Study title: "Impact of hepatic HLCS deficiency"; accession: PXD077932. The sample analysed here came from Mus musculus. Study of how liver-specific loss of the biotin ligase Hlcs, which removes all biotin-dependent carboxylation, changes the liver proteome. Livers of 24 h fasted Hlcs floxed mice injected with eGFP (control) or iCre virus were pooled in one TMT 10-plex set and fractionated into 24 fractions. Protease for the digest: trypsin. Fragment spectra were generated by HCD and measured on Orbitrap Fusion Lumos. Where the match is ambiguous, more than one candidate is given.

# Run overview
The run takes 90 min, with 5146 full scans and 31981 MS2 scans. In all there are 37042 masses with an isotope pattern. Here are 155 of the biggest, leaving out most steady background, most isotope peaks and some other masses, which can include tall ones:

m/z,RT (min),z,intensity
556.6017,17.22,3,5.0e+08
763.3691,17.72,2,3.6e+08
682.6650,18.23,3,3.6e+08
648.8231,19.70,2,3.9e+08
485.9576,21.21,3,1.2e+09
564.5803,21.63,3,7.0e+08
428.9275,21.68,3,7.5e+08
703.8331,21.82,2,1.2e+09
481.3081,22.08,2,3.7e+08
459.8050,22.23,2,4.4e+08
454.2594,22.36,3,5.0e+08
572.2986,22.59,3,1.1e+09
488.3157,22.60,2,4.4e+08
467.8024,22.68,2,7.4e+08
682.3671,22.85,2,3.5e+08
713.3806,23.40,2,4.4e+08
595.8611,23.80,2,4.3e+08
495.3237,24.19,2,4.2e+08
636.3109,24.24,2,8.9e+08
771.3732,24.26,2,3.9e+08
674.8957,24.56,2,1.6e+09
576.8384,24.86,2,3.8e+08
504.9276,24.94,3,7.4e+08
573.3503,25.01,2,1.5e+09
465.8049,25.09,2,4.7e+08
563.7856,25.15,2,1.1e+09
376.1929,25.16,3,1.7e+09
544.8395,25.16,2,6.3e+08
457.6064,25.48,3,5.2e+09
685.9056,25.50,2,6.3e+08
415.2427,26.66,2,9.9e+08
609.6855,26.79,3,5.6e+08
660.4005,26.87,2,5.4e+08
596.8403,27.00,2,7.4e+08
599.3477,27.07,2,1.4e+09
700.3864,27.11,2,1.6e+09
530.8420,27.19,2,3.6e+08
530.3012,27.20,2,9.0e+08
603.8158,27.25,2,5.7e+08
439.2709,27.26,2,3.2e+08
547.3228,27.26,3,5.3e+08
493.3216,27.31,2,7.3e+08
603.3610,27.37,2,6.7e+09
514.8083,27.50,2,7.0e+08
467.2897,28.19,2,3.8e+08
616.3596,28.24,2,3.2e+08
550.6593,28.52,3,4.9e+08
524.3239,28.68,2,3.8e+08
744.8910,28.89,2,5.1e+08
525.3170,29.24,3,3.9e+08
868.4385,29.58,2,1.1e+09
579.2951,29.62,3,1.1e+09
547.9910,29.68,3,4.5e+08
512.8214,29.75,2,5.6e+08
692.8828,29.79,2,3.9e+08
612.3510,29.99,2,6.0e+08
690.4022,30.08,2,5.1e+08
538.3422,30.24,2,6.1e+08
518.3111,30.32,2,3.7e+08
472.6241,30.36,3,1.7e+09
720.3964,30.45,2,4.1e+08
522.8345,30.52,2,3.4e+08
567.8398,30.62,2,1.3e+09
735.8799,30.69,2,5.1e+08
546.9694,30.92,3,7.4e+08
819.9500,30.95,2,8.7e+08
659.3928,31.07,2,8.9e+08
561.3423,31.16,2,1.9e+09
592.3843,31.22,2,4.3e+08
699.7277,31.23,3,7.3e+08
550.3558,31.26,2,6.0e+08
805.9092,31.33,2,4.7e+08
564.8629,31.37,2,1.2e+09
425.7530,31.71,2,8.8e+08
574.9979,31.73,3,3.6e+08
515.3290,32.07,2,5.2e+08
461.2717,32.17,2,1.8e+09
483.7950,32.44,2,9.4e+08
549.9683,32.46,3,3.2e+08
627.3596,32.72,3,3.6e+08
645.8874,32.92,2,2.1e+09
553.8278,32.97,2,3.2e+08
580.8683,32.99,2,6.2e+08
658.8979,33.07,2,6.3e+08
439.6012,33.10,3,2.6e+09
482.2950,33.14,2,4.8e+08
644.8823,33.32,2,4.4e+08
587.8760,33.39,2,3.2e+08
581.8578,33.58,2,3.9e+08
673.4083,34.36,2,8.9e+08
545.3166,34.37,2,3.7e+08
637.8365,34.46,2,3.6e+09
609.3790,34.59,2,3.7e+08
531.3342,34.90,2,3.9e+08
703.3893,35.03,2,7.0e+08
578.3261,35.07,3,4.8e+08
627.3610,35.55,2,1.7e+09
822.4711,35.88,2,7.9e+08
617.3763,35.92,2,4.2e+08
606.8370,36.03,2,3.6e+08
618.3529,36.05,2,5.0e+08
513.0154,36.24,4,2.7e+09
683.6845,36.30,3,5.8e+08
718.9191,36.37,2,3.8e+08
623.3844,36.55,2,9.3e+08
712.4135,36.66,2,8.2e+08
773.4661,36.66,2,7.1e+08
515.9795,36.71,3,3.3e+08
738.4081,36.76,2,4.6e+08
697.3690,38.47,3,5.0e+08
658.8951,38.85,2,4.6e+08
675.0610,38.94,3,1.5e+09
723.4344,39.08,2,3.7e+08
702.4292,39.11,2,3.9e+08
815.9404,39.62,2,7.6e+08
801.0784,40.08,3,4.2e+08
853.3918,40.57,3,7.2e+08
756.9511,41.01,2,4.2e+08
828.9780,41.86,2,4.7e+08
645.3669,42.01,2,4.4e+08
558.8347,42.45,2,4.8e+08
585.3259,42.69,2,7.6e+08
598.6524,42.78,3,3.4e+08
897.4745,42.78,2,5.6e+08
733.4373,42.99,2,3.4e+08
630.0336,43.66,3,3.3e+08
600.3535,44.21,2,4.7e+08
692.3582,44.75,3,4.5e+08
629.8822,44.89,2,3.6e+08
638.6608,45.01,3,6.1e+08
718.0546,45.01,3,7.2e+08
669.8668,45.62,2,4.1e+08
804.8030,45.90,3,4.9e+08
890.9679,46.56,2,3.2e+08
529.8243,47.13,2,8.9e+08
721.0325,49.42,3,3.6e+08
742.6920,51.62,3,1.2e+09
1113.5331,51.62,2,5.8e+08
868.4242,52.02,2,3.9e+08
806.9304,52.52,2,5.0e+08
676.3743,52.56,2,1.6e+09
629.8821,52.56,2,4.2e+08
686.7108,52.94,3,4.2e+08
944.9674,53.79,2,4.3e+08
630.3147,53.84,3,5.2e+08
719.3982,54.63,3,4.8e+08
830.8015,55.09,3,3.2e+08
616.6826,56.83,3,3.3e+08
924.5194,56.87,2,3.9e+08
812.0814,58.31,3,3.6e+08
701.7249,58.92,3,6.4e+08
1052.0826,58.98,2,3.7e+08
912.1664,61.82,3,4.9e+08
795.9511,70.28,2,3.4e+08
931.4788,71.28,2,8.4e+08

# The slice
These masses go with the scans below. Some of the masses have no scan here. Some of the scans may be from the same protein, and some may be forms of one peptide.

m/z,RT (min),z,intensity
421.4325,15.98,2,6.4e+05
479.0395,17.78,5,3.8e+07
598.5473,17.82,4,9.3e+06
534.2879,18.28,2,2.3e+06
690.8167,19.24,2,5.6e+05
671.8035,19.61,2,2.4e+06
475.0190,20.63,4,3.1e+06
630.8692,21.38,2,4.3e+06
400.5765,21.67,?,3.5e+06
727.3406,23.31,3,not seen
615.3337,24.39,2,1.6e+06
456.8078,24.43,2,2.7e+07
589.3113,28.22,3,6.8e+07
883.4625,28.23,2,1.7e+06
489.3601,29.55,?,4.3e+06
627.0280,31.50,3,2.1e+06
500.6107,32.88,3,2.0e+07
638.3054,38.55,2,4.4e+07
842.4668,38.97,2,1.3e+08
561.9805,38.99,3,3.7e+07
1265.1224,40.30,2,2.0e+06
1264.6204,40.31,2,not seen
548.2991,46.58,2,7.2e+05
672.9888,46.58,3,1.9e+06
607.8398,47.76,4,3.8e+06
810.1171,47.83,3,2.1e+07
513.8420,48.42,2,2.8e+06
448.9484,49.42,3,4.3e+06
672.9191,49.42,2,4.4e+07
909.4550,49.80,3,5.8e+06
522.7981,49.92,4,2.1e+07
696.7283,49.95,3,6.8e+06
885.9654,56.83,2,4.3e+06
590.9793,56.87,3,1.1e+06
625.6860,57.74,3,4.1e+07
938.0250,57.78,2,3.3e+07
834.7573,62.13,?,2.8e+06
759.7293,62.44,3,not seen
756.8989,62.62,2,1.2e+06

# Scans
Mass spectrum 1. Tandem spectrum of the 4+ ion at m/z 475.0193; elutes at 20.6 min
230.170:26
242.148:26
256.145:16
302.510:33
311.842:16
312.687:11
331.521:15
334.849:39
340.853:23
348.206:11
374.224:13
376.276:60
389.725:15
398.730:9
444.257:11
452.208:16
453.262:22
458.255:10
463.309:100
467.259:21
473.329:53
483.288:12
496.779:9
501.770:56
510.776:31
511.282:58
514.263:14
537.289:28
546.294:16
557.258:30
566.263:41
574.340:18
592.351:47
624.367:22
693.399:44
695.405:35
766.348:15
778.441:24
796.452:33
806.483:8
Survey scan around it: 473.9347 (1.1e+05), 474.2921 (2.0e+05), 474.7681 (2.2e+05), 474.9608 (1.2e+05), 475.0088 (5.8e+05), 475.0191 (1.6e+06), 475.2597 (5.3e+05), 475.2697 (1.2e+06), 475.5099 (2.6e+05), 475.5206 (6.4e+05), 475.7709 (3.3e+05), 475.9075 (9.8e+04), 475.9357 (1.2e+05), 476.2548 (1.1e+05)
Peptide call: (tmt)-GSHLATHSALTESK(tmt)
Probability correct: 0.99
Alternative assignments: nothing close
Fragment ions: y2 at 463.309; y1 at 376.276; b3 at 511.282; b8-H2O²⁺ at 501.770; y3 at 592.351; y4 at 693.399; b5 at 695.405; b6 at 796.452; b8²⁺ at 510.776; b9-H2O²⁺ at 537.289; cleaved tag at 230.170; b6-H2O at 778.441; b8³⁺ at 340.853; b4 at 624.367; b7²⁺ at 467.259; y3-H2O at 574.340; b9²⁺ at 546.294; b7³⁺ at 311.842; b3²⁺ at 256.145; b6-H2O²⁺ at 389.725; b2 at 374.224; a3 at 483.288; b5²⁺ at 348.206; b4²⁺ at 312.687; b7-H2O²⁺ at 458.255; b6²⁺ at 398.730; y5 at 806.483

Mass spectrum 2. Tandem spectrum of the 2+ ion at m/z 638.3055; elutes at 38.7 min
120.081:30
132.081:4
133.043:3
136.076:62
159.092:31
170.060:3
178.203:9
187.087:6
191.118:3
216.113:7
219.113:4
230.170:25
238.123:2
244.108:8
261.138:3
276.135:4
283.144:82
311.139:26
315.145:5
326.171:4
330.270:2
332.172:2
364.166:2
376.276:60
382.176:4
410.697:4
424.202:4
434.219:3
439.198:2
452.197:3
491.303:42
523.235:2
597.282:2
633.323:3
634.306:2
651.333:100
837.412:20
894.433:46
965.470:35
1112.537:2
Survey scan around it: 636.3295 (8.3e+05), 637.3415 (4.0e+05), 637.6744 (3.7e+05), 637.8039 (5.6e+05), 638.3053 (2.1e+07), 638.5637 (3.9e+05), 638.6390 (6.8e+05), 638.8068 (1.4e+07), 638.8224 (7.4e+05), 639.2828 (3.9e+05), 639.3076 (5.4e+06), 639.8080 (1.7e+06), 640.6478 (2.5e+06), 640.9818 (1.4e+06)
Peptide call: YFAGWC(cam)DK(tmt)
Probability correct: 0.99
Alternative assignments: nothing close
Fragment ions: y3 at 651.333; a2 at 283.144; imm Y at 136.076; y1 at 376.276; y5 at 894.433; y2 at 491.303; y6 at 965.470; imm W at 159.092; imm F at 120.081; b2 at 311.139; cleaved tag at 230.170; y4 at 837.412; int(GW) at 244.108; int(GW-CO) at 216.113; int(AGW) at 315.145; int(FAG) at 276.135; int(FA) at 219.113; y4-NH3²⁺ at 410.697; b3 at 382.176; imm C(cam) at 133.043; int(FA-CO) at 191.118; y3-H2O at 633.323; y3-NH3 at 634.306; b3-H2O at 364.166; y7 at 1112.537; b4 at 439.198

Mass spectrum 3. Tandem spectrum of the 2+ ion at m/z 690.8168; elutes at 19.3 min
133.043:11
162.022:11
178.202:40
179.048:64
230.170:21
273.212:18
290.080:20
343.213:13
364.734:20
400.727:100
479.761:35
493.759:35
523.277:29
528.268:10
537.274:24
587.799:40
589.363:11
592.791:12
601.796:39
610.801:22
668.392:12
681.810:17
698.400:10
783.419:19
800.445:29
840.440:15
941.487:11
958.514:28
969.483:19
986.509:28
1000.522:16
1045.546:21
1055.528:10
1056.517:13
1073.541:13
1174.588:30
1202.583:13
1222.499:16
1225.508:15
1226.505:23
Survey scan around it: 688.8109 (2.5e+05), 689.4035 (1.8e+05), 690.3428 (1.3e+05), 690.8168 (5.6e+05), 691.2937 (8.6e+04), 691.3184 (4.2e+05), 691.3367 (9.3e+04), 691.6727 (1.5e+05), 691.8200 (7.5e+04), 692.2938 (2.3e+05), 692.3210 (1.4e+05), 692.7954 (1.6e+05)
Peptide call: (tmt)-LRGEDGESEC(cam)
Probability correct: 0.75
Alternative assignments: nothing close
Fragment ions: b5²⁺ at 400.727; y1 at 179.048; b9²⁺ at 601.796; b7²⁺ at 493.759; a9 at 1174.588; b5 at 800.445; b7 at 986.509; a7 at 958.514; b8²⁺ at 537.274; cleaved tag at 230.170; a8 at 1045.546; y2-H2O at 290.080; b5-NH3 at 783.419; b7-NH3 at 969.483; prec-H2O²⁺ at 681.810; b6-NH3 at 840.440; b9 at 1202.583; b8-NH3 at 1056.517; b8 at 1073.541; b9-H2O²⁺ at 592.791; b4-NH3 at 668.392; imm C(cam) at 133.043; b8-H2O²⁺ at 528.268; b8-H2O at 1055.528

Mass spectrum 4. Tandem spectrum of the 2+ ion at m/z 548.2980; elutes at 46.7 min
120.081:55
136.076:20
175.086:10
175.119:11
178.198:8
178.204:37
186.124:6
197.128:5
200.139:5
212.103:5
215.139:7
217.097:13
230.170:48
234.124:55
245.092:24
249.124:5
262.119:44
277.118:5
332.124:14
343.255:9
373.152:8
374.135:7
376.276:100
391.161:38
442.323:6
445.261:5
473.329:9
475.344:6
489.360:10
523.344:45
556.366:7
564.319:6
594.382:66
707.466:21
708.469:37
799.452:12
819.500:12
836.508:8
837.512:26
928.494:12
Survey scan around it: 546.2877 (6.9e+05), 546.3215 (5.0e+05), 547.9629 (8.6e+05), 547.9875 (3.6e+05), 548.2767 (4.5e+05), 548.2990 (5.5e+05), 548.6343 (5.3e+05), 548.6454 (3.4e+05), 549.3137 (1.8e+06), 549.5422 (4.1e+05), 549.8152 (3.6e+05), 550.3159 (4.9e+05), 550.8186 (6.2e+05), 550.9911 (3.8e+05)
Peptide call: unknown

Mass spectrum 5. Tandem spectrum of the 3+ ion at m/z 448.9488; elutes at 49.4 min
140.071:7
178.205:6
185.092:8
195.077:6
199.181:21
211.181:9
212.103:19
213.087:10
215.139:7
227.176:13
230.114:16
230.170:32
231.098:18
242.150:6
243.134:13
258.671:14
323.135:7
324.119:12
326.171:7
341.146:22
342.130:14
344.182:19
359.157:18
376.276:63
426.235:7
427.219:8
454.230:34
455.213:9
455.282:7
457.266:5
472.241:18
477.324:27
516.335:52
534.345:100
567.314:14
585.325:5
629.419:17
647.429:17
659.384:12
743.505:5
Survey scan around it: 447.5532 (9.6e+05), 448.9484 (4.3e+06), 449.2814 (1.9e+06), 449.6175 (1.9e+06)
Peptide call: QTELLLLGTK(tmt)
Probability correct: 0.99
Alternative assignments: nothing close
Fragment ions: y3 at 534.345; y1 at 376.276; y3-H2O at 516.335; b4-H2O at 454.230; cleaved tag at 230.170; y2 at 477.324; b3-H2O at 341.146; int(LL-CO) at 199.181; b2-H2O at 212.103; int(TEL) at 344.182; b3 at 359.157; b4 at 472.241; int(TE) at 231.098; y4 at 647.429; y4-H2O at 629.419; b2 at 230.114; y3-H2O²⁺ at 258.671; b5-H2O at 567.314; b3-NH3 at 342.130; int(LL) at 227.176; int(EL) at 243.134; b2-NH3 at 213.087; b4-NH3 at 455.213; int(TEL-H2O) at 326.171; int(EL-CO) at 215.139; int(TELL) at 457.266; b5 at 585.325

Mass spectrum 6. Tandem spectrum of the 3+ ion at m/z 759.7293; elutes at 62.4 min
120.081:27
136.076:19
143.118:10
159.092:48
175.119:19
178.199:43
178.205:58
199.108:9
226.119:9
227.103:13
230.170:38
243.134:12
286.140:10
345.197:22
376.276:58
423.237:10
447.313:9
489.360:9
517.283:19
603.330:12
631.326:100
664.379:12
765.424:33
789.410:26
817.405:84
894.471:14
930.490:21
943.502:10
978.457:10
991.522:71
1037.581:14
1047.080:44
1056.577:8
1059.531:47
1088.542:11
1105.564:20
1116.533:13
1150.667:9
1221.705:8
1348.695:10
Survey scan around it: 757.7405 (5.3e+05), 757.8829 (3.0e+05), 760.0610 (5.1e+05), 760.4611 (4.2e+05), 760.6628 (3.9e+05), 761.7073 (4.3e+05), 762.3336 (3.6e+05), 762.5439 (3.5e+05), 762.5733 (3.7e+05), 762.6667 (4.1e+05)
Peptide call: (tmt)-DTANWLEINPETGAIFTR
Probability correct: 0.99
Alternative assignments: nothing close
Fragment ions: b4 at 631.326; b5 at 817.405; y9 at 991.522; imm W at 159.092; b7 at 1059.531; cleaved tag at 230.170; y7 at 765.424; imm F at 120.081; a5 at 789.410; b1 at 345.197; b6 at 930.490; y10 at 1105.564; y1 at 175.119; b3 at 517.283; y8 at 894.471; int(PE) at 227.103; a4 at 603.330; int(LE) at 243.134; y6 at 664.379; y10-NH3 at 1088.542; y3 at 423.237; int(PE-CO) at 199.108

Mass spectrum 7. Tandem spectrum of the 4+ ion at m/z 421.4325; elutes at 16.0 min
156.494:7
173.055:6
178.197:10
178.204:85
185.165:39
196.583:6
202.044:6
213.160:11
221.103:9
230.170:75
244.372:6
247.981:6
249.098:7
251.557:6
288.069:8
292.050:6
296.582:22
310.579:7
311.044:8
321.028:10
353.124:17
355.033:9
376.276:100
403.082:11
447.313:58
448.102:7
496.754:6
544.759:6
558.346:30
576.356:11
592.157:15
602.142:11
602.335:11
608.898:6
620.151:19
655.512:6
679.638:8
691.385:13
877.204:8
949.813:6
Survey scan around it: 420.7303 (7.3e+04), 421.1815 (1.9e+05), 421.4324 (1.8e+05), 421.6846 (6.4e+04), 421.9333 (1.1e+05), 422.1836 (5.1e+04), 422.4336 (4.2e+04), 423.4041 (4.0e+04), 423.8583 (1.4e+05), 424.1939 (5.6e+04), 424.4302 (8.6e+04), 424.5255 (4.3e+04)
Peptide call: not identified

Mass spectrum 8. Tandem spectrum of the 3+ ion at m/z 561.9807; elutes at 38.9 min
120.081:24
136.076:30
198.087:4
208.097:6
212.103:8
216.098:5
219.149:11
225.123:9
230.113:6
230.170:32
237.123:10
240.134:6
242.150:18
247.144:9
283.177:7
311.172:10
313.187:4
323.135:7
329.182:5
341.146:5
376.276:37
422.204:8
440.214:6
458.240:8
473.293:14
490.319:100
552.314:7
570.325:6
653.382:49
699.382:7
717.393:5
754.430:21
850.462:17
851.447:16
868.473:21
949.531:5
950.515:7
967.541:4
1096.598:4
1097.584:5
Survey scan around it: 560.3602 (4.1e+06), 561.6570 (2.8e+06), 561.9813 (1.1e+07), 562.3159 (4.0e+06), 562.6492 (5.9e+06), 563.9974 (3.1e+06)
Peptide call: LQAGTVFVNTYNK(tmt)
Probability correct: 0.99
Alternative assignments: nothing close
Fragment ions: y2 at 490.319; y3 at 653.382; y1 at 376.276; cleaved tag at 230.170; imm Y at 136.076; imm F at 120.081; y5 at 868.473; y4 at 754.430; b2 at 242.150; y5-H2O at 850.462; y5-NH3 at 851.447; y2-NH3 at 473.293; int(VF-CO) at 219.149; int(VF) at 247.144; b2-NH3 at 225.123; int(AGT-H2O) at 212.103; b7-H2O at 699.382; b6-H2O at 552.314; y6-NH3 at 950.515; b6 at 570.325; int(AGT) at 230.113; int(AGTV) at 329.182; int(NT) at 216.098; y7-NH3 at 1097.584; y6-H2O at 949.531; b7 at 717.393; y7-H2O at 1096.598; int(NT-H2O) at 198.087; y6 at 967.541; b3 at 313.187

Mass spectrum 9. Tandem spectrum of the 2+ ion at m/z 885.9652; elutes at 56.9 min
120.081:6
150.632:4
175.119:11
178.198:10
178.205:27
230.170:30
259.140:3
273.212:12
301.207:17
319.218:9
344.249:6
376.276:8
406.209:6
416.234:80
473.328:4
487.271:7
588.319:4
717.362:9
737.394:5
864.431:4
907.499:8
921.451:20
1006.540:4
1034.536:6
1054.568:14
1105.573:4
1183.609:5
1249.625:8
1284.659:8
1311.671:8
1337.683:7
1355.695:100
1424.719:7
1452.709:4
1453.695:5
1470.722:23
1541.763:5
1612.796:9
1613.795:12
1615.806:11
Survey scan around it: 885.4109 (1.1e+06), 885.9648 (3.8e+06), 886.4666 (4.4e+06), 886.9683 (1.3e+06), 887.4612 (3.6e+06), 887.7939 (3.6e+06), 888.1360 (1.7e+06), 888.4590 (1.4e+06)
Peptide call: (tmt)-AN(deam)ATEFGLASGVFTR
Probability correct: 0.99
Alternative assignments: nothing close
Fragment ions: y13 at 1355.695; b2 at 416.234; cleaved tag at 230.170; y14 at 1470.722; b7 at 921.451; b1 at 301.207; y10 at 1054.568; a1 at 273.212; y1 at 175.119; b5 at 717.362; b11 at 1249.625; y12 at 1284.659; y9 at 907.499; b3 at 487.271; y13-H2O at 1337.683; b8 at 1034.536; imm F at 120.081; y3-NH3 at 406.209; y7 at 737.394; y11 at 1183.609; y14-NH3 at 1453.695; b9 at 1105.573; a8 at 1006.540; b6 at 864.431; b4 at 588.319; y14-H2O at 1452.709; y2-NH3 at 259.140

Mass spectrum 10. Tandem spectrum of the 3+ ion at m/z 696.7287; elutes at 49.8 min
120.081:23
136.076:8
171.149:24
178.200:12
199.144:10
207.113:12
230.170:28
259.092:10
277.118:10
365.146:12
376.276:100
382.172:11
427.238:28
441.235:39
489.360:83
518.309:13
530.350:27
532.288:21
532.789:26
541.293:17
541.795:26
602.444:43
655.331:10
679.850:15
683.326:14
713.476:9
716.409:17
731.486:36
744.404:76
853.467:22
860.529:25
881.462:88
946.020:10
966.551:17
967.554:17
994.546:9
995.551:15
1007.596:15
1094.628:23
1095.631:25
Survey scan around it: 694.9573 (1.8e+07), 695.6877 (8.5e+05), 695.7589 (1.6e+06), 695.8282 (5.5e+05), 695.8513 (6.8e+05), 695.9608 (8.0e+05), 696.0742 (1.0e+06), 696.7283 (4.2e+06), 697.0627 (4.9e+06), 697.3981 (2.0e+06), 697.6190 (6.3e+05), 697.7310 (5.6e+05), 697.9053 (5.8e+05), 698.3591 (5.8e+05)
Peptide call: VVYRPEHISFEELLK(tmt)
Probability correct: 0.99
Alternative assignments: nothing close
Fragment ions: y1 at 376.276; b7 at 881.462; y2 at 489.360; b6 at 744.404; y3 at 602.444; b7²⁺ at 441.235; y4 at 731.486; cleaved tag at 230.170; b9-H2O²⁺+i at 532.789; y7+i at 1095.631; y5 at 860.529; a2 at 171.149; y7 at 1094.628; imm F at 120.081; a7 at 853.467; b9-H2O²⁺ at 532.288; a8+i at 967.554; a6 at 716.409; b9²⁺ at 541.293; a8 at 966.551; y6 at 1007.596; b4 at 518.309; int(FE) at 277.118; int(EE) at 259.092; b2 at 199.144; b8 at 994.546; y4-H2O at 713.476; imm Y at 136.076

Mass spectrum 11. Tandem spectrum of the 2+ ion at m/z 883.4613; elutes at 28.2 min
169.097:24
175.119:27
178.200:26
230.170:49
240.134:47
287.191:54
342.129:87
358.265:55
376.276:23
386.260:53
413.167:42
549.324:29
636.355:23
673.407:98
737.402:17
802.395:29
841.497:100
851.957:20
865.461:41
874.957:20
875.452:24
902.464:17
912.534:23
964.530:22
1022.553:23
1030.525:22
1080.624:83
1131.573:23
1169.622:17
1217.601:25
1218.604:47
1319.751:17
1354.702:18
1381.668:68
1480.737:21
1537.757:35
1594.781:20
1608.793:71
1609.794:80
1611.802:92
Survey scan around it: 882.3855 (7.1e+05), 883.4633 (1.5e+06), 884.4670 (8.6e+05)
Peptide call: (tmt)-GVYSTQVGFAGGHTR
Probability correct: 0.99
Alternative assignments: nothing close
Fragment ions: a2 at 358.265; b1 at 287.191; b2 at 386.260; cleaved tag at 230.170; b6 at 865.461; b3 at 549.324; y8 at 802.395; y1 at 175.119; y12 at 1217.601; prec-NH3²⁺+i at 875.452; b4 at 636.355; b7 at 964.530; prec-NH3²⁺ at 874.957; b5 at 737.402

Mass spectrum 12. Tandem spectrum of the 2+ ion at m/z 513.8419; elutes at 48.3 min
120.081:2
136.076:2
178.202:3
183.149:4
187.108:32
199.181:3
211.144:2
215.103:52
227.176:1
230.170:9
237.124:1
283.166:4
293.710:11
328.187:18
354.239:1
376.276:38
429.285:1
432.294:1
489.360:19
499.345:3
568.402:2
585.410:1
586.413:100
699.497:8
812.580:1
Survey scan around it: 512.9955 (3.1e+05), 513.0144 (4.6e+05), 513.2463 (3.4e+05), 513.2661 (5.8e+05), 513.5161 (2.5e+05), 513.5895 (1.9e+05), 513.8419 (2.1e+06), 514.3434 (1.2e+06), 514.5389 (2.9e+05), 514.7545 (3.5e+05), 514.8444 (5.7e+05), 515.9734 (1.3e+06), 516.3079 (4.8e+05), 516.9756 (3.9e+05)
Peptide call: no reliable match

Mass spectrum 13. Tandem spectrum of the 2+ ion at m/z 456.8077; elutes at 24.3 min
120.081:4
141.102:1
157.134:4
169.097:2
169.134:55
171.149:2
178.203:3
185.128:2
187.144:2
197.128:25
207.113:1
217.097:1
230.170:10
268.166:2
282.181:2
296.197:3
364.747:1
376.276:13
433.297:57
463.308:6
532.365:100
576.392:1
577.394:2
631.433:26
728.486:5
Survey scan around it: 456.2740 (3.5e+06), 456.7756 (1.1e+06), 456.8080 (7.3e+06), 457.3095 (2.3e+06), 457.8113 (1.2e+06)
Peptide call: LAPVVGK(tmt)
Probability correct: 0.98
Alternative assignments: nothing close
Fragment ions: y3 at 532.365; y2 at 433.297; int(PV-CO) at 169.134; y4 at 631.433; int(PV) at 197.128; y1 at 376.276; cleaved tag at 230.170; y5 at 728.486; a2 at 157.134; int(PVV) at 296.197; b2 at 185.128; int(APV) at 268.166; int(AP) at 169.097; b3 at 282.181; int(AP-CO) at 141.102; y5²⁺ at 364.747

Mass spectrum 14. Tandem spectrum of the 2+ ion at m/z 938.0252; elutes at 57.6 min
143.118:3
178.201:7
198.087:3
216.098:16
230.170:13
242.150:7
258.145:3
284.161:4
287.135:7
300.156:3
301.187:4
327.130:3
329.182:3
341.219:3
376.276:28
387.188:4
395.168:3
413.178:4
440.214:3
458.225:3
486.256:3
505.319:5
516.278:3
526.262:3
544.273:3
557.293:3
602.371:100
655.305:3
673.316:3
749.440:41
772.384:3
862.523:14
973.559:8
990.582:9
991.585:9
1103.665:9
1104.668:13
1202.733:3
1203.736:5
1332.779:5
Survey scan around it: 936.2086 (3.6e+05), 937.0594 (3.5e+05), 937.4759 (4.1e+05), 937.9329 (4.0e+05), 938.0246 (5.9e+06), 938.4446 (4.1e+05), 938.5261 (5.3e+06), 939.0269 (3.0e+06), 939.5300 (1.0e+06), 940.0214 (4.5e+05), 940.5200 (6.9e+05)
Peptide call: SQASGIEVIQLFPEK(tmt)
Probability correct: 0.99
Alternative assignments: nothing close
Fragment ions: y3 at 602.371; y4 at 749.440; y1 at 376.276; b2 at 216.098; y5 at 862.523; cleaved tag at 230.170; y6+i at 991.585; y6 at 990.582; y7 at 1103.665; y6-NH3 at 973.559; int(IQ) at 242.150; b3 at 287.135; y2 at 505.319; int(SGIE) at 387.188; b5-H2O at 413.178; b2-H2O at 198.087; b7-H2O at 655.305; b6 at 544.273; int(VIQ) at 341.219; a6 at 516.278; b6-H2O at 526.262; int(GIE) at 300.156; int(ASGI) at 329.182; b7 at 673.316; y8 at 1202.733; b8 at 772.384; int(SGI) at 258.145

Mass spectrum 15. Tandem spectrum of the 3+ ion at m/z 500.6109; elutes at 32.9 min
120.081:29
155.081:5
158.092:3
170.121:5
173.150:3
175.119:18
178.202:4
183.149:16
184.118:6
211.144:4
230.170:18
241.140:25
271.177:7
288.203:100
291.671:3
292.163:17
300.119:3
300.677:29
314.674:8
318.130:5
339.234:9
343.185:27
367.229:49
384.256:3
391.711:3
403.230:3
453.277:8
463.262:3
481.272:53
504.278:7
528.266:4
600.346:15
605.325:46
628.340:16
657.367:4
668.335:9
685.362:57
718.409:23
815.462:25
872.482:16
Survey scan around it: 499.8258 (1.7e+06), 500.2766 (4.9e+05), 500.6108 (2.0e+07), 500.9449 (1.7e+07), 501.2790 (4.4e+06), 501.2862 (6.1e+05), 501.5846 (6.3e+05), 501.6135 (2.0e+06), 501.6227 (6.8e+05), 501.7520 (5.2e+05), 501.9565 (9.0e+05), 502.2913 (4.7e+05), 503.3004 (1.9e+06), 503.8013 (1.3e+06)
Peptide call: (tmt)-HNFGPITTDIR
Probability correct: 0.99
Alternative assignments: nothing close
Fragment ions: y2 at 288.203; b4 at 685.362; b2 at 481.272; b1 at 367.229; y5 at 605.325; imm F at 120.081; b4²⁺ at 343.185; y7 at 815.462; b2²⁺ at 241.140; y6 at 718.409; y1 at 175.119; cleaved tag at 230.170; int(PI-CO) at 183.149; y8 at 872.482; b3 at 628.340; a3 at 600.346; b4-NH3 at 668.335; a1 at 339.234; a2 at 453.277; b3²⁺ at 314.674; y4 at 504.278; y2-NH3 at 271.177; b1²⁺ at 184.118; int(GP) at 155.081; int(TTD) at 318.130; a4 at 657.367; int(PITTD) at 528.266; int(PI) at 211.144; b5²⁺ at 391.711; b2-H2O at 463.262; y3 at 403.230; y1-NH3 at 158.092; int(TTD-H2O) at 300.119

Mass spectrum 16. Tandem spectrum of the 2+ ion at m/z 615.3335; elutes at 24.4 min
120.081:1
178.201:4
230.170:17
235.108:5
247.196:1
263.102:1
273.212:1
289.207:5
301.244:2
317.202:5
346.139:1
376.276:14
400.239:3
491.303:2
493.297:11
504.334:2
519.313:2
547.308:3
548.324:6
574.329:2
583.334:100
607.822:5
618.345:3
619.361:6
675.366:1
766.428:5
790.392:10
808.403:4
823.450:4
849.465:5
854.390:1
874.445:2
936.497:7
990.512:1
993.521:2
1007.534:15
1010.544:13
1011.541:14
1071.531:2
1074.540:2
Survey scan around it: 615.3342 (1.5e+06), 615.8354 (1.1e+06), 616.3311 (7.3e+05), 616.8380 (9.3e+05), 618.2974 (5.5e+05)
Peptide call: (tmt)-SM(ox)FAGDK(tmt)
Probability correct: 0.99
Alternative assignments: nothing close
Fragment ions: prec-CH4SO²⁺ at 583.334; cleaved tag at 230.170; y1 at 376.276; b6-CH4SO at 790.392; y4 at 619.361; y3 at 548.324; y6-CH4SO at 849.465; a1 at 289.207; b1 at 317.202; y5 at 766.428; b2-CH4SO at 400.239; b4-CH4SO at 618.345; b3-CH4SO at 547.308; y2 at 491.303; b6 at 854.390; imm F at 120.081; b5-CH4SO at 675.366

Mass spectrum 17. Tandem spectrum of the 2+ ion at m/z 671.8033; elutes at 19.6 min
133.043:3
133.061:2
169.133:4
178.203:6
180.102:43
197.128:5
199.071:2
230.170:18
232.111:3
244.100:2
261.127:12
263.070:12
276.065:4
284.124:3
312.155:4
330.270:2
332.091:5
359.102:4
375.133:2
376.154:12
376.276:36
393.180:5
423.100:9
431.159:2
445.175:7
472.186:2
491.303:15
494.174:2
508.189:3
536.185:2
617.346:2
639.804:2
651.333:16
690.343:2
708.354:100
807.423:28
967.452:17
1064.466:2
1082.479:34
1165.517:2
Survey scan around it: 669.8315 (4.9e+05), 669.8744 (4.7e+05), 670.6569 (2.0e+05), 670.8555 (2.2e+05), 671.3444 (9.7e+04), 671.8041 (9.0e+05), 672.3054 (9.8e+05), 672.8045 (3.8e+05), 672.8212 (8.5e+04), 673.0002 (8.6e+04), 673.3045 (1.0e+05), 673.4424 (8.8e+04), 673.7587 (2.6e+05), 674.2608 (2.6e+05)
Peptide call: IM(ox)DC(cam)VGC(cam)DK(tmt)
Probability correct: 0.99
Alternative assignments: nothing close
Fragment ions: y4 at 708.354; y1 at 376.276; y7 at 1082.479; y5 at 807.423; cleaved tag at 230.170; y6 at 967.452; y3 at 651.333; y2 at 491.303; b3 at 376.154; b2 at 261.127; int(M(ox)D) at 263.070; int(M(ox)DC(cam)) at 423.100; b2-CH4SO at 197.128; b3-CH4SO at 312.155; int(DC(cam)) at 276.065; imm C(cam) at 133.043; a4 at 508.189; y8-CH4SO at 1165.517; b4-CH4SO at 472.186; prec-CH4SO²⁺ at 639.804; b4 at 536.185; int(DC(cam)V) at 375.133; y4-H2O at 690.343; y7-H2O at 1064.466

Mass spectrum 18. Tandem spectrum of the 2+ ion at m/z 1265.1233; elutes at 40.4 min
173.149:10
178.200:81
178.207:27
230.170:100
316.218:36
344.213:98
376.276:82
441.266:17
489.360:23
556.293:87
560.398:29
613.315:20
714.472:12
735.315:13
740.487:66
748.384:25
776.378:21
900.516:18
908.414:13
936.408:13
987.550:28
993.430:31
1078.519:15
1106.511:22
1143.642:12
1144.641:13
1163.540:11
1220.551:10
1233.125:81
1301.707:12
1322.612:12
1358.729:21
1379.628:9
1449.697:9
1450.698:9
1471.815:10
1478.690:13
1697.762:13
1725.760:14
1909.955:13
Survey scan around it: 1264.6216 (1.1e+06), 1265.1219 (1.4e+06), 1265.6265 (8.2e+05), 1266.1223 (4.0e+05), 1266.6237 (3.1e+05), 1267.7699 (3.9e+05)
Peptide call: (tmt)-NPDGYC(cam)GLGGTGVSC(cam)PM(ox)AIK(tmt) as its M+1 isotope
Probability correct: 0.98
Alternative assignments: nothing close
Fragment ions: cleaved tag at 230.170; b1 at 344.213; b3 at 556.293; y1 at 376.276; y5-CH4SO at 740.487; a1 at 316.218; b7 at 993.430; y3 at 560.398; y7-CH4SO at 987.550; a5 at 748.384; y2 at 489.360; b8 at 1106.511; b5 at 776.378; y12-CH4SO at 1358.729; b4 at 613.315; y6-CH4SO at 900.516; b2 at 441.266; a8 at 1078.519; b6 at 936.408; a6 at 908.414; y9-CH4SO+i at 1144.641; y9-CH4SO at 1143.642; y11-CH4SO at 1301.707; b9 at 1163.540; b10 at 1220.551; y13-CH4SO at 1471.815

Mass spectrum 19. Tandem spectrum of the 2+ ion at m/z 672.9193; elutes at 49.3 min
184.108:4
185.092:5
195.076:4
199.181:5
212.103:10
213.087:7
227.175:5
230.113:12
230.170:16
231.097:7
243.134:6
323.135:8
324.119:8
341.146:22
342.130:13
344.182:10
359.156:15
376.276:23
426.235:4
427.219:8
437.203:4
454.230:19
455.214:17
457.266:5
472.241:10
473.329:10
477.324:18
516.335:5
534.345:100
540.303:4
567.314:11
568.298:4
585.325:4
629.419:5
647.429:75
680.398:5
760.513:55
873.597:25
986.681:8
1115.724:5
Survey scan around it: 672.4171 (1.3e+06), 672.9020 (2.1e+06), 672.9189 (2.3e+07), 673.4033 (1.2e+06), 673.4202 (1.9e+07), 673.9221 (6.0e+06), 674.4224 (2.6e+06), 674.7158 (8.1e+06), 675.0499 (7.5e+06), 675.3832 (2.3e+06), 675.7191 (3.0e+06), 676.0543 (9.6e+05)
Same neutral mass as scan 5, in a different charge state and at about the same time. Shared peaks include scan 5's b2, b3, b4, b5, y1, y2, y3 and y4.
Peptide call: QTELLLLGTK(tmt)
Probability correct: 0.99
Alternative assignments: nothing close
Fragment ions: y3 at 534.345; y4 at 647.429; y5 at 760.513; y6 at 873.597; y1 at 376.276; b3-H2O at 341.146; b4-H2O at 454.230; y2 at 477.324; b4-NH3 at 455.214; cleaved tag at 230.170; b3 at 359.156; b3-NH3 at 342.130; b2 at 230.113; b5-H2O at 567.314; int(TEL) at 344.182; b2-H2O at 212.103; b4 at 472.241; y7 at 986.681; int(TE) at 231.097; b2-NH3 at 213.087; int(EL) at 243.134; int(LL) at 227.175; y3-H2O at 516.335; y8 at 1115.724; int(TELL) at 457.266; y4-H2O at 629.419; int(LL-CO) at 199.181; b6-H2O at 680.398; b5-NH3 at 568.298; b5 at 585.325

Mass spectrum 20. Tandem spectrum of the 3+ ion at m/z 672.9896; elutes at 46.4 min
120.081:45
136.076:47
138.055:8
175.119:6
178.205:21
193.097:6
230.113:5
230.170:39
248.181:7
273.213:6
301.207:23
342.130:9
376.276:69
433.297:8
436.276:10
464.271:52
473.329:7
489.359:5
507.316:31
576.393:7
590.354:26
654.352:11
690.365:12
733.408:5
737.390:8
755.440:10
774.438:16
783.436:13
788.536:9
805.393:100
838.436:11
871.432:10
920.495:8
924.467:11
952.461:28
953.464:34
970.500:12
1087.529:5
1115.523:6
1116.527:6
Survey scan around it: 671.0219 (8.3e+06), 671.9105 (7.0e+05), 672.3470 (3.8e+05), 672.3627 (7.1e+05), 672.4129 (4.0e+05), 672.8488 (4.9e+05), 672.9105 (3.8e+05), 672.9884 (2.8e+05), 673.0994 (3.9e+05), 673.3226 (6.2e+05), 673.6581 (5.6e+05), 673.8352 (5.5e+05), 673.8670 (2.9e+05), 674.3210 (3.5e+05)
Peptide call: (tmt)-AYPEDFYTM(ox)M(ox)MK(tmt)
Probability correct: 0.98
Alternative assignments: nothing close
Fragment ions: b5 at 805.393; y1 at 376.276; b2 at 464.271; imm Y at 136.076; imm F at 120.081; cleaved tag at 230.170; y2 at 507.316; b6 at 952.461; y3-CH4SO at 590.354; b1 at 301.207; b4 at 690.365; a6 at 924.467; y3 at 654.352; y5-CH4SO at 838.436; a2 at 436.276; int(PED) at 342.130; y4-CH4SO at 737.390; a1 at 273.213; b7+i at 1116.527; b7 at 1115.523; a7 at 1087.529

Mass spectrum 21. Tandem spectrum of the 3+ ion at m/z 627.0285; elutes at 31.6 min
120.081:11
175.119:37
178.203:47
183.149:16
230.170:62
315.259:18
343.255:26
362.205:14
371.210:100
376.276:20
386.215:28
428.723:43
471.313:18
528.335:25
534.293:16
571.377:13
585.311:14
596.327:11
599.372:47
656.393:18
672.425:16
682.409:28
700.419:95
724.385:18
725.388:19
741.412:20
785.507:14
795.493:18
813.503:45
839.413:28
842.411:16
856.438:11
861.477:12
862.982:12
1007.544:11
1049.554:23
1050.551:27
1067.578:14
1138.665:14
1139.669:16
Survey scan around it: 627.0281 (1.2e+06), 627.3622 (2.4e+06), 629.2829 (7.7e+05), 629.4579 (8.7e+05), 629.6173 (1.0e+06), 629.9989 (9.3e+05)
Peptide call: (tmt)-IQGATIPIN(deam)QARPNR
Probability correct: 0.99
Alternative assignments: nothing close
Fragment ions: y6²⁺ at 371.210; b5 at 700.419; cleaved tag at 230.170; b4 at 599.372; b6 at 813.503; y7²⁺ at 428.723; y1 at 175.119; b5-H2O at 682.409; y7-NH3 at 839.413; y3 at 386.215; y9-NH3+i at 1050.551; b1 at 343.255; b3 at 528.335; y9-NH3 at 1049.554; y6 at 741.412; y6-NH3 at 724.385; a1 at 315.259; b2 at 471.313; b6-H2O at 795.493; a5 at 672.425; b9+i at 1139.669; a6 at 785.507; b9 at 1138.665; a4 at 571.377; y5-NH3 at 596.327; y7 at 856.438

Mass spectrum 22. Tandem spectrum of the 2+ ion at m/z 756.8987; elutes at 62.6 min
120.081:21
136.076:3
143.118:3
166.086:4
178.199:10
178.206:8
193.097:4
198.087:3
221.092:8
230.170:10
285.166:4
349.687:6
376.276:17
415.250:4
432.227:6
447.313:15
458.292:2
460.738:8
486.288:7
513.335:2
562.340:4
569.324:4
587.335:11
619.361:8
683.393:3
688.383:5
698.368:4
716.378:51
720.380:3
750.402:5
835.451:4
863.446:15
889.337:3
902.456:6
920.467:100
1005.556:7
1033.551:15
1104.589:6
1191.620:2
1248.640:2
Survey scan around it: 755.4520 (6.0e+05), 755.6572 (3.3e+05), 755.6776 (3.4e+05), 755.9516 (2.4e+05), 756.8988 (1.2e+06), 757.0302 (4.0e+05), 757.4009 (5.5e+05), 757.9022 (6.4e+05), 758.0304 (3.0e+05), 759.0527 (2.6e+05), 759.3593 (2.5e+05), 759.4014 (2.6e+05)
Peptide call: (tmt)-ANATEFGLASGVF
Probability correct: 0.99
Alternative assignments: nothing close
Fragment ions: b7 at 920.467; b5 at 716.378; imm F at 120.081; b6 at 863.446; b8 at 1033.551; b4 at 587.335; cleaved tag at 230.170; b3 at 486.288; a8 at 1005.556; b7-H2O at 902.456; b9 at 1104.589; a5 at 688.383; b5-H2O at 698.368; b4-H2O at 569.324; a6 at 835.451; b2 at 415.250; y1 at 166.086; a3 at 458.292; b11 at 1248.640; b10 at 1191.620

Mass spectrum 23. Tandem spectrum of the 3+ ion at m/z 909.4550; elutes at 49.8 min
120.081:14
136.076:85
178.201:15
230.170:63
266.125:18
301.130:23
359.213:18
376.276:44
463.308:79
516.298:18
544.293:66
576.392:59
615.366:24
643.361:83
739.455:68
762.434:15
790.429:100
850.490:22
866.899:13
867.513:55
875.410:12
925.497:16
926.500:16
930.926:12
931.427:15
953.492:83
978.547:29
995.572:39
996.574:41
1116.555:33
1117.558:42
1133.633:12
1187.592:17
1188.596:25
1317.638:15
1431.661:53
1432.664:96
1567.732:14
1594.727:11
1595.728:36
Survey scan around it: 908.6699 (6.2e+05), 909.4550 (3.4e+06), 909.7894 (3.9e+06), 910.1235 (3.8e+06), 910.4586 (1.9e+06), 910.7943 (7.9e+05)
Peptide call: (tmt)-EGQVFYYAEDYHQQYLSK(tmt)
Probability correct: 0.99
Alternative assignments: nothing close
Fragment ions: b5 at 790.429; imm Y at 136.076; b6 at 953.492; b4 at 643.361; y2 at 463.308; y4 at 739.455; b3 at 544.293; cleaved tag at 230.170; y3 at 576.392; y5 at 867.513; b10 at 1431.661; y1 at 376.276; b7+i at 1117.558; y6+i at 996.574; y6 at 995.572; b7 at 1116.555; y6-NH3 at 978.547; a4 at 615.366; int(YH) at 301.130; y5-NH3 at 850.490; b1 at 359.213; int(HQ) at 266.125; a3 at 516.298; b8 at 1187.592; a6+i at 926.500; a6 at 925.497; a5 at 762.434; imm F at 120.081; b11 at 1594.727

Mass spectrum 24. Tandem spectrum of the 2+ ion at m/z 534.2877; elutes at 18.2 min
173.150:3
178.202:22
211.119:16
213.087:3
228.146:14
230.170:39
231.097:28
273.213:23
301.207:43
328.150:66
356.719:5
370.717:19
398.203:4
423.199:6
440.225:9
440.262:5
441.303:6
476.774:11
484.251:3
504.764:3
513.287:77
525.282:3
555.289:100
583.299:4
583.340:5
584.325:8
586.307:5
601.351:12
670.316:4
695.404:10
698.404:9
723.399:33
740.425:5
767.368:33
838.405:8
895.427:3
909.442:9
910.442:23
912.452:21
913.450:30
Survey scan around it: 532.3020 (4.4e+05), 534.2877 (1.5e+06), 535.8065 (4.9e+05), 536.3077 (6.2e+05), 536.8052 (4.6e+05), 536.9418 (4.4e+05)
Peptide call: (tmt)-APDARPPD
Probability correct: 0.99
Alternative assignments: nothing close
Fragment ions: y5 at 555.289; b3 at 513.287; y3 at 328.150; b1 at 301.207; cleaved tag at 230.170; b5-NH3 at 723.399; y7 at 767.368; y2 at 231.097; a1 at 273.213; b5²⁺ at 370.717; int(AR) at 228.146; int(PDAR) at 440.225; b4 at 584.325; b5 at 740.425; y6 at 670.316; y4 at 484.251; prec-H2O²⁺ at 525.282; y2-H2O at 213.087

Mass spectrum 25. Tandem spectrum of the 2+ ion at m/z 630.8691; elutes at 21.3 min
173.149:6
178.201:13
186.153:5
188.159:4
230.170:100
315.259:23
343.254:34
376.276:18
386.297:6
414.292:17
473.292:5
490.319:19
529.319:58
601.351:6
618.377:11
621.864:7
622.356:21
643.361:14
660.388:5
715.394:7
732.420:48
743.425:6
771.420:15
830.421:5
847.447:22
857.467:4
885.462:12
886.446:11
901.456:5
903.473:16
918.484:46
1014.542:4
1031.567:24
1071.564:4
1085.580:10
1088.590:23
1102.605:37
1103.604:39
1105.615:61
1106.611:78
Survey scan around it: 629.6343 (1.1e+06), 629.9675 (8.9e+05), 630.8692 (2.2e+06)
Peptide call: (tmt)-LADNQNK(tmt)
Probability correct: 0.99
Alternative assignments: nothing close
Fragment ions: cleaved tag at 230.170; b3 at 529.319; y4 at 732.420; y6 at 918.484; b1 at 343.254; a1 at 315.259; y5 at 847.447; prec-NH3²⁺ at 622.356; y2 at 490.319; y1 at 376.276; b2 at 414.292; b5 at 771.420; b4 at 643.361; b6 at 885.462; y3 at 618.377; prec-H2O²⁺ at 621.864; y4-NH3 at 715.394; y3-NH3 at 601.351; a5 at 743.425; a2 at 386.297; y2-NH3 at 473.292; y5-NH3 at 830.421; y6-NH3 at 901.456; a6 at 857.467

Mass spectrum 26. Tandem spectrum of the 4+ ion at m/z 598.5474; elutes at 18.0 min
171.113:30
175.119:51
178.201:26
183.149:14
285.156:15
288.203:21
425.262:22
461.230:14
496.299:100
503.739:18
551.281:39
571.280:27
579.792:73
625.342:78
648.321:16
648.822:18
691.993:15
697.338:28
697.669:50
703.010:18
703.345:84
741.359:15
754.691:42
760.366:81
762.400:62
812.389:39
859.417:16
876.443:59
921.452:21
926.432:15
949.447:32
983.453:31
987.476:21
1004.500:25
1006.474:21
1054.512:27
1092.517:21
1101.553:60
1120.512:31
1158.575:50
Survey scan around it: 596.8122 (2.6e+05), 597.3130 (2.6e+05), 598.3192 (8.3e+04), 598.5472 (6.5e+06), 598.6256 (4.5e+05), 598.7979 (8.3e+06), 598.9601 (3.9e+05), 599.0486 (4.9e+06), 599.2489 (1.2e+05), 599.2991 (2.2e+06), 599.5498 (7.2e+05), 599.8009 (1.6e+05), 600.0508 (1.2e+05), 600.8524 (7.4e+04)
Peptide call: IGNPLDRDTNHGPQNHEAHLR
Probability correct: 0.99
Alternative assignments: nothing close
Fragment ions: y4 at 496.299; y5 at 625.342; y10²⁺ at 579.792; y6 at 762.400; y9 at 1101.553; y7 at 876.443; y1 at 175.119; y10 at 1158.575; y9²⁺ at 551.281; b2 at 171.113; y10-NH3²⁺ at 571.280; y8 at 1004.500; y3 at 425.262; y2 at 288.203; y8-NH3 at 987.476; y11²⁺+i at 648.822; y18³⁺ at 703.010; y11²⁺ at 648.321; y7-NH3 at 859.417; b3 at 285.156

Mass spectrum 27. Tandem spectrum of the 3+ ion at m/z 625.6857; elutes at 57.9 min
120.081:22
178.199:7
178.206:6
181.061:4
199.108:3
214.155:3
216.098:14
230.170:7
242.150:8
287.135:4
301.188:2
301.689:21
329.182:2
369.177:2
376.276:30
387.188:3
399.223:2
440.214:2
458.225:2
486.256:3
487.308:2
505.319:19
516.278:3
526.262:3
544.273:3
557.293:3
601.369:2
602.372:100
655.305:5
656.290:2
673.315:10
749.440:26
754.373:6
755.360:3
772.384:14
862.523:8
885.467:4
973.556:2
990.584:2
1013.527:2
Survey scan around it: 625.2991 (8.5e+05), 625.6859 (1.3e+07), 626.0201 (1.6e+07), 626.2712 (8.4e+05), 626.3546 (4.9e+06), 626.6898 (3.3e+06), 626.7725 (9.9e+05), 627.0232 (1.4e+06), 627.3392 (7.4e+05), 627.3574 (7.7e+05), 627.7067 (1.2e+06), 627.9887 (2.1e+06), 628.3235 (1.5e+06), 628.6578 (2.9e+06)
Same neutral mass as scan 14, in a different charge state and at about the same time. Shared peaks include that scan's b7, b8, y1, y2, y3, y4, y5 and y6.
Peptide call: SQASGIEVIQLFPEK(tmt)
Probability correct: 0.99
Alternative assignments: nothing close
Fragment ions: y3 at 602.372; y1 at 376.276; y4 at 749.440; imm F at 120.081; y3²⁺ at 301.689; y2 at 505.319; b2 at 216.098; b8 at 772.384; b7 at 673.315; int(IQ) at 242.150; y5 at 862.523; cleaved tag at 230.170; b8-H2O at 754.373; b7-H2O at 655.305; b3 at 287.135; b9 at 885.467; b6 at 544.273; int(SGIE) at 387.188; b8-NH3 at 755.360; b6-H2O at 526.262; a6 at 516.278; int(IQ-CO) at 214.155; y6-NH3 at 973.556; y6 at 990.584; b7-NH3 at 656.290; y2-H2O at 487.308; int(ASGI) at 329.182; b10 at 1013.527; int(GIEV) at 399.223

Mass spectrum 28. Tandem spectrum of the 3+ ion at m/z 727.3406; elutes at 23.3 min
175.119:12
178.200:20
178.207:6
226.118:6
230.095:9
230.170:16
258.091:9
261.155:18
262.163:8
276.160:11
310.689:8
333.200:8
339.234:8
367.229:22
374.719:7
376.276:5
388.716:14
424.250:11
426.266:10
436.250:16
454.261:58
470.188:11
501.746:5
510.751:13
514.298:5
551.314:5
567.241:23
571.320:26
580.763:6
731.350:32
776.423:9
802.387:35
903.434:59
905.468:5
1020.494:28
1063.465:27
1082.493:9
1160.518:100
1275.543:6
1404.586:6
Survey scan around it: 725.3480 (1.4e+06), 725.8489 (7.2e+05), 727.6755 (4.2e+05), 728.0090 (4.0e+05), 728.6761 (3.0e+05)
Peptide call: (tmt)-HSPPQEDPC(cam)TAC(cam)GPLER
Probability correct: 0.99
Alternative assignments: nothing close
Fragment ions: y10 at 1160.518; y8 at 903.434; b2 at 454.261; y7 at 802.387; y6 at 731.350; b7 at 1020.494; y9 at 1063.465; y5 at 571.320; int(PPQED) at 567.241; b1 at 367.229; cleaved tag at 230.170; b2-H2O at 436.250; b5²⁺ at 388.716; b7²⁺ at 510.751; y1 at 175.119; b3²⁺ at 276.160; int(PQED) at 470.188; a2 at 426.266; b5 at 776.423; int(PC(cam)) at 258.091; int(PC(cam)-CO) at 230.095; a1 at 339.234; y10²⁺ at 580.763; y11 at 1275.543; y12 at 1404.586; int(PQ) at 226.118; b7-H2O²⁺ at 501.746; b6 at 905.468; y4 at 514.298; b3 at 551.314

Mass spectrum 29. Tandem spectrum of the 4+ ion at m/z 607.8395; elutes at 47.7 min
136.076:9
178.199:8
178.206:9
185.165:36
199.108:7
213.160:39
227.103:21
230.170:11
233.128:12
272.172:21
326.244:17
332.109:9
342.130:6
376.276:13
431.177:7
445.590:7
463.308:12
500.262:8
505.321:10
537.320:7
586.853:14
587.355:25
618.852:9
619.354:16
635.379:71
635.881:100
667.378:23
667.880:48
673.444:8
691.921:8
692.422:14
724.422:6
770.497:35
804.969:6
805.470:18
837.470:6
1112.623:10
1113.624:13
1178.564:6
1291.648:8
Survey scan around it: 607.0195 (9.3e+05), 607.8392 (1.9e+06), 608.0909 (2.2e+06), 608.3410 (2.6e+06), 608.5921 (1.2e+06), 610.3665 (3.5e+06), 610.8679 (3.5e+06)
Peptide call: VLIVSEDPELPYM(ox)RPPLSK(tmt)
Probability correct: 0.98
Alternative assignments: nothing close
Fragment ions: y9-CH4SO²⁺+i at 635.881; y9-CH4SO²⁺ at 635.379; b2 at 213.160; a2 at 185.165; y5 at 770.497; y9²⁺ at 667.378; b3 at 326.244; y8-CH4SO²⁺ at 586.853; y1 at 376.276; y2 at 463.308; cleaved tag at 230.170; y7-CH4SO²⁺ at 505.321; y8²⁺ at 618.852; imm Y at 136.076; int(SED) at 332.109; y4 at 673.444; y7²⁺ at 537.320; int(VSED) at 431.177; int(EDP) at 342.130

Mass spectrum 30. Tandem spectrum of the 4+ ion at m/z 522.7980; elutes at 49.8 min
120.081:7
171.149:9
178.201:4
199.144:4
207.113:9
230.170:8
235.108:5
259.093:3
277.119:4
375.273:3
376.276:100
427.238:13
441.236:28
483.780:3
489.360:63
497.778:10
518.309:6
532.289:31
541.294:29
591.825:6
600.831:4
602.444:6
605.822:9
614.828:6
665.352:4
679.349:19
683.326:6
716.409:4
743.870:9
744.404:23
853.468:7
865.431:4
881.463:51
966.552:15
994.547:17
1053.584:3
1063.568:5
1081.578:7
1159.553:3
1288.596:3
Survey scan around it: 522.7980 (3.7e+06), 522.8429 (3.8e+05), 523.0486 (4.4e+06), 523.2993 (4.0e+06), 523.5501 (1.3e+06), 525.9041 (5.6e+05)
Same neutral mass as scan 10, at another charge and at about the same time. Shared peaks include that scan's b6, b7, b7²⁺, b8, b9²⁺, y1, y2 and y3.
Peptide call: VVYRPEHISFEELLK(tmt)
Probability correct: 0.99
Alternative assignments: nothing close
Fragment ions: y1 at 376.276; y2 at 489.360; b7 at 881.463; b9-H2O²⁺ at 532.289; b9²⁺ at 541.294; b7²⁺ at 441.236; b6 at 744.404; b11²⁺ at 679.349; b8 at 994.547; a8 at 966.552; b8²⁺ at 497.778; b10-H2O²⁺ at 605.822; b12²⁺ at 743.870; int(SF-CO) at 207.113; a2 at 171.149; cleaved tag at 230.170; imm F at 120.081; b9 at 1081.578; a7 at 853.468; y3 at 602.444; b10²⁺ at 614.828; b4 at 518.309; int(SF) at 235.108; b9-H2O at 1063.568; a6 at 716.409; b2 at 199.144; int(FE) at 277.119; int(EE) at 259.093; a9 at 1053.584

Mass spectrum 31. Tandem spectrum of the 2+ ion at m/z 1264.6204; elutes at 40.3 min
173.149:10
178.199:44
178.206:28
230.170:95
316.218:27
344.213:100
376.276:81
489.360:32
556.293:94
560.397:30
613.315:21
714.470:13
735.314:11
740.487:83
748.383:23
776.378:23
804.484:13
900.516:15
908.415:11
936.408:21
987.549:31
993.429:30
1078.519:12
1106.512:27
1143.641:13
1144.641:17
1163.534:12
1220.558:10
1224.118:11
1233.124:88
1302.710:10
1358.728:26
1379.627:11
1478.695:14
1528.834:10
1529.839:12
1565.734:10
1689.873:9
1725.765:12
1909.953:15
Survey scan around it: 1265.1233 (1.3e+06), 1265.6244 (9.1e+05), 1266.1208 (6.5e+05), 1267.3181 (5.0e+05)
Peptide call: (tmt)-NPDGYC(cam)GLGGTGVSC(cam)PM(ox)AIK(tmt)
Probability correct: 0.99
Alternative assignments: nothing close
Fragment ions: b1 at 344.213; cleaved tag at 230.170; b3 at 556.293; y5-CH4SO at 740.487; y1 at 376.276; y2 at 489.360; y7-CH4SO at 987.549; b7 at 993.429; y3 at 560.397; a1 at 316.218; b8 at 1106.512; y12-CH4SO at 1358.728; a5 at 748.383; b5 at 776.378; b4 at 613.315; b6 at 936.408; y9-CH4SO+i at 1144.641; y6-CH4SO at 900.516; y5 at 804.484; y9-CH4SO at 1143.641; b9 at 1163.534; a8 at 1078.519; y14-CH4SO+i at 1529.839; a6 at 908.415; b10 at 1220.558; y14-CH4SO at 1528.834

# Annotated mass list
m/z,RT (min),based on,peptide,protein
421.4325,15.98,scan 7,unknown,-
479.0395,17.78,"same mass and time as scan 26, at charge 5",IGNPLDRDTNHGPQNHEAHLR,Aldh1l1
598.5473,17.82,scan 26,IGNPLDRDTNHGPQNHEAHLR,Aldh1l1
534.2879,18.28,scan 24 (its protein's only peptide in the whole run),(tmt)-APDARPPD,Tmem51 (rests on one peptide)
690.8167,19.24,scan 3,(tmt)-LRGEDGESEC(cam) (uncertain),"Aldh1l1, if the peptide is right"
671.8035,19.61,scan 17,IM(ox)DC(cam)VGC(cam)DK(tmt),Ero1b
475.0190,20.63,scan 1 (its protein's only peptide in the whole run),(tmt)-GSHLATHSALTESK(tmt),Fads6 (rests on one peptide)
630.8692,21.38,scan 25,(tmt)-LADNQNK(tmt),Cdh1
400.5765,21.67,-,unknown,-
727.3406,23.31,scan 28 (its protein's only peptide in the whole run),(tmt)-HSPPQEDPC(cam)TAC(cam)GPLER,Smpd2 (rests on one peptide)
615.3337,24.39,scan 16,(tmt)-SM(ox)FAGDK(tmt),Ero1b
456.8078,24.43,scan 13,LAPVVGK(tmt),Pipox
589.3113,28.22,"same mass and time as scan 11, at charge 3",(tmt)-GVYSTQVGFAGGHTR,Msra
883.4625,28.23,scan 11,(tmt)-GVYSTQVGFAGGHTR,Msra
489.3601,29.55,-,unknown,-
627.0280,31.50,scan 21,(tmt)-IQGATIPIN(deam)QARPNR,Aldh1l1
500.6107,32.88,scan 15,(tmt)-HNFGPITTDIR,Msra
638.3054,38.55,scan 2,YFAGWC(cam)DK(tmt),Aldh1l1 (or a close relative)
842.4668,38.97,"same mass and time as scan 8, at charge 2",LQAGTVFVNTYNK(tmt),Aldh1l1
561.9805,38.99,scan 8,LQAGTVFVNTYNK(tmt),Aldh1l1
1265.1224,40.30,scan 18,(tmt)-NPDGYC(cam)GLGGTGVSC(cam)PM(ox)AIK(tmt) as its M+1 isotope,Msra
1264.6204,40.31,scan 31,(tmt)-NPDGYC(cam)GLGGTGVSC(cam)PM(ox)AIK(tmt),Msra
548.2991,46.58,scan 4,unknown,-
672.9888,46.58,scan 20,(tmt)-AYPEDFYTM(ox)M(ox)MK(tmt),Pipox
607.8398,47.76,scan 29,VLIVSEDPELPYM(ox)RPPLSK(tmt),Aifm1
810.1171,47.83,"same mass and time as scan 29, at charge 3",VLIVSEDPELPYM(ox)RPPLSK(tmt),Aifm1
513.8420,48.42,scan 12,unknown,-
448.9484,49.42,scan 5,QTELLLLGTK(tmt),Pipox
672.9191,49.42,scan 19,QTELLLLGTK(tmt),Pipox
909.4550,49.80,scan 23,(tmt)-EGQVFYYAEDYHQQYLSK(tmt),Msra
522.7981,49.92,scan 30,VVYRPEHISFEELLK(tmt),Msra
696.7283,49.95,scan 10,VVYRPEHISFEELLK(tmt),Msra
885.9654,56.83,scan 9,(tmt)-AN(deam)ATEFGLASGVFTR,Aldh1l1
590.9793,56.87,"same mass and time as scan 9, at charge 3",(tmt)-AN(deam)ATEFGLASGVFTR,Aldh1l1
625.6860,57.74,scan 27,SQASGIEVIQLFPEK(tmt),Aifm1
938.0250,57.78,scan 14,SQASGIEVIQLFPEK(tmt),Aifm1
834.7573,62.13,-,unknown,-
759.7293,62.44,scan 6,(tmt)-DTANWLEINPETGAIFTR,Cdh1
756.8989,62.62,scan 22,(tmt)-ANATEFGLASGVF,Aldh1l1

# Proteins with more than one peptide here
- Scans 2, 8, 9, 21, 22 and 26: 6 peptides of Cytosolic 10-formyltetrahydrofolate dehydrogenase (Aldh1l1, Q8R0Y6). These scans cover residues 532-554, 736-756, 827-841 and 853-865 of its 902 residues. 1 of the peptides could also come from a close relative. Scan 3 may belong here too.
- Scans 5, 13, 19 and 20: 3 peptides of Peroxisomal sarcosine oxidase (Pipox, Q9D826). These scans cover residues 58-69, 89-98 and 353-359 of its 390 residues.
- Scans 6 and 25: 2 peptides of Cadherin-1 (Cdh1, P09803). These scans cover residues 530-547 and 671-677 of its 884 residues.
- Scans 10, 11, 15, 18, 23, 30 and 31: 5 peptides of Mitochondrial peptide methionine sulfoxide reductase (Msra, Q9D6Y7). These scans cover residues 85-99, 119-133 and 184-232 of its 233 residues.
- Scans 14, 27 and 29: 2 peptides of Apoptosis-inducing factor 1, mitochondrial (Aifm1, Q9Z0X1). These scans cover residues 158-176 and 322-336 of its 612 residues.
- Scans 16 and 17: 2 peptides of ERO1-like protein beta (Ero1b, Q8R2E9). These scans cover residues 361-367 and 387-395 of its 467 residues.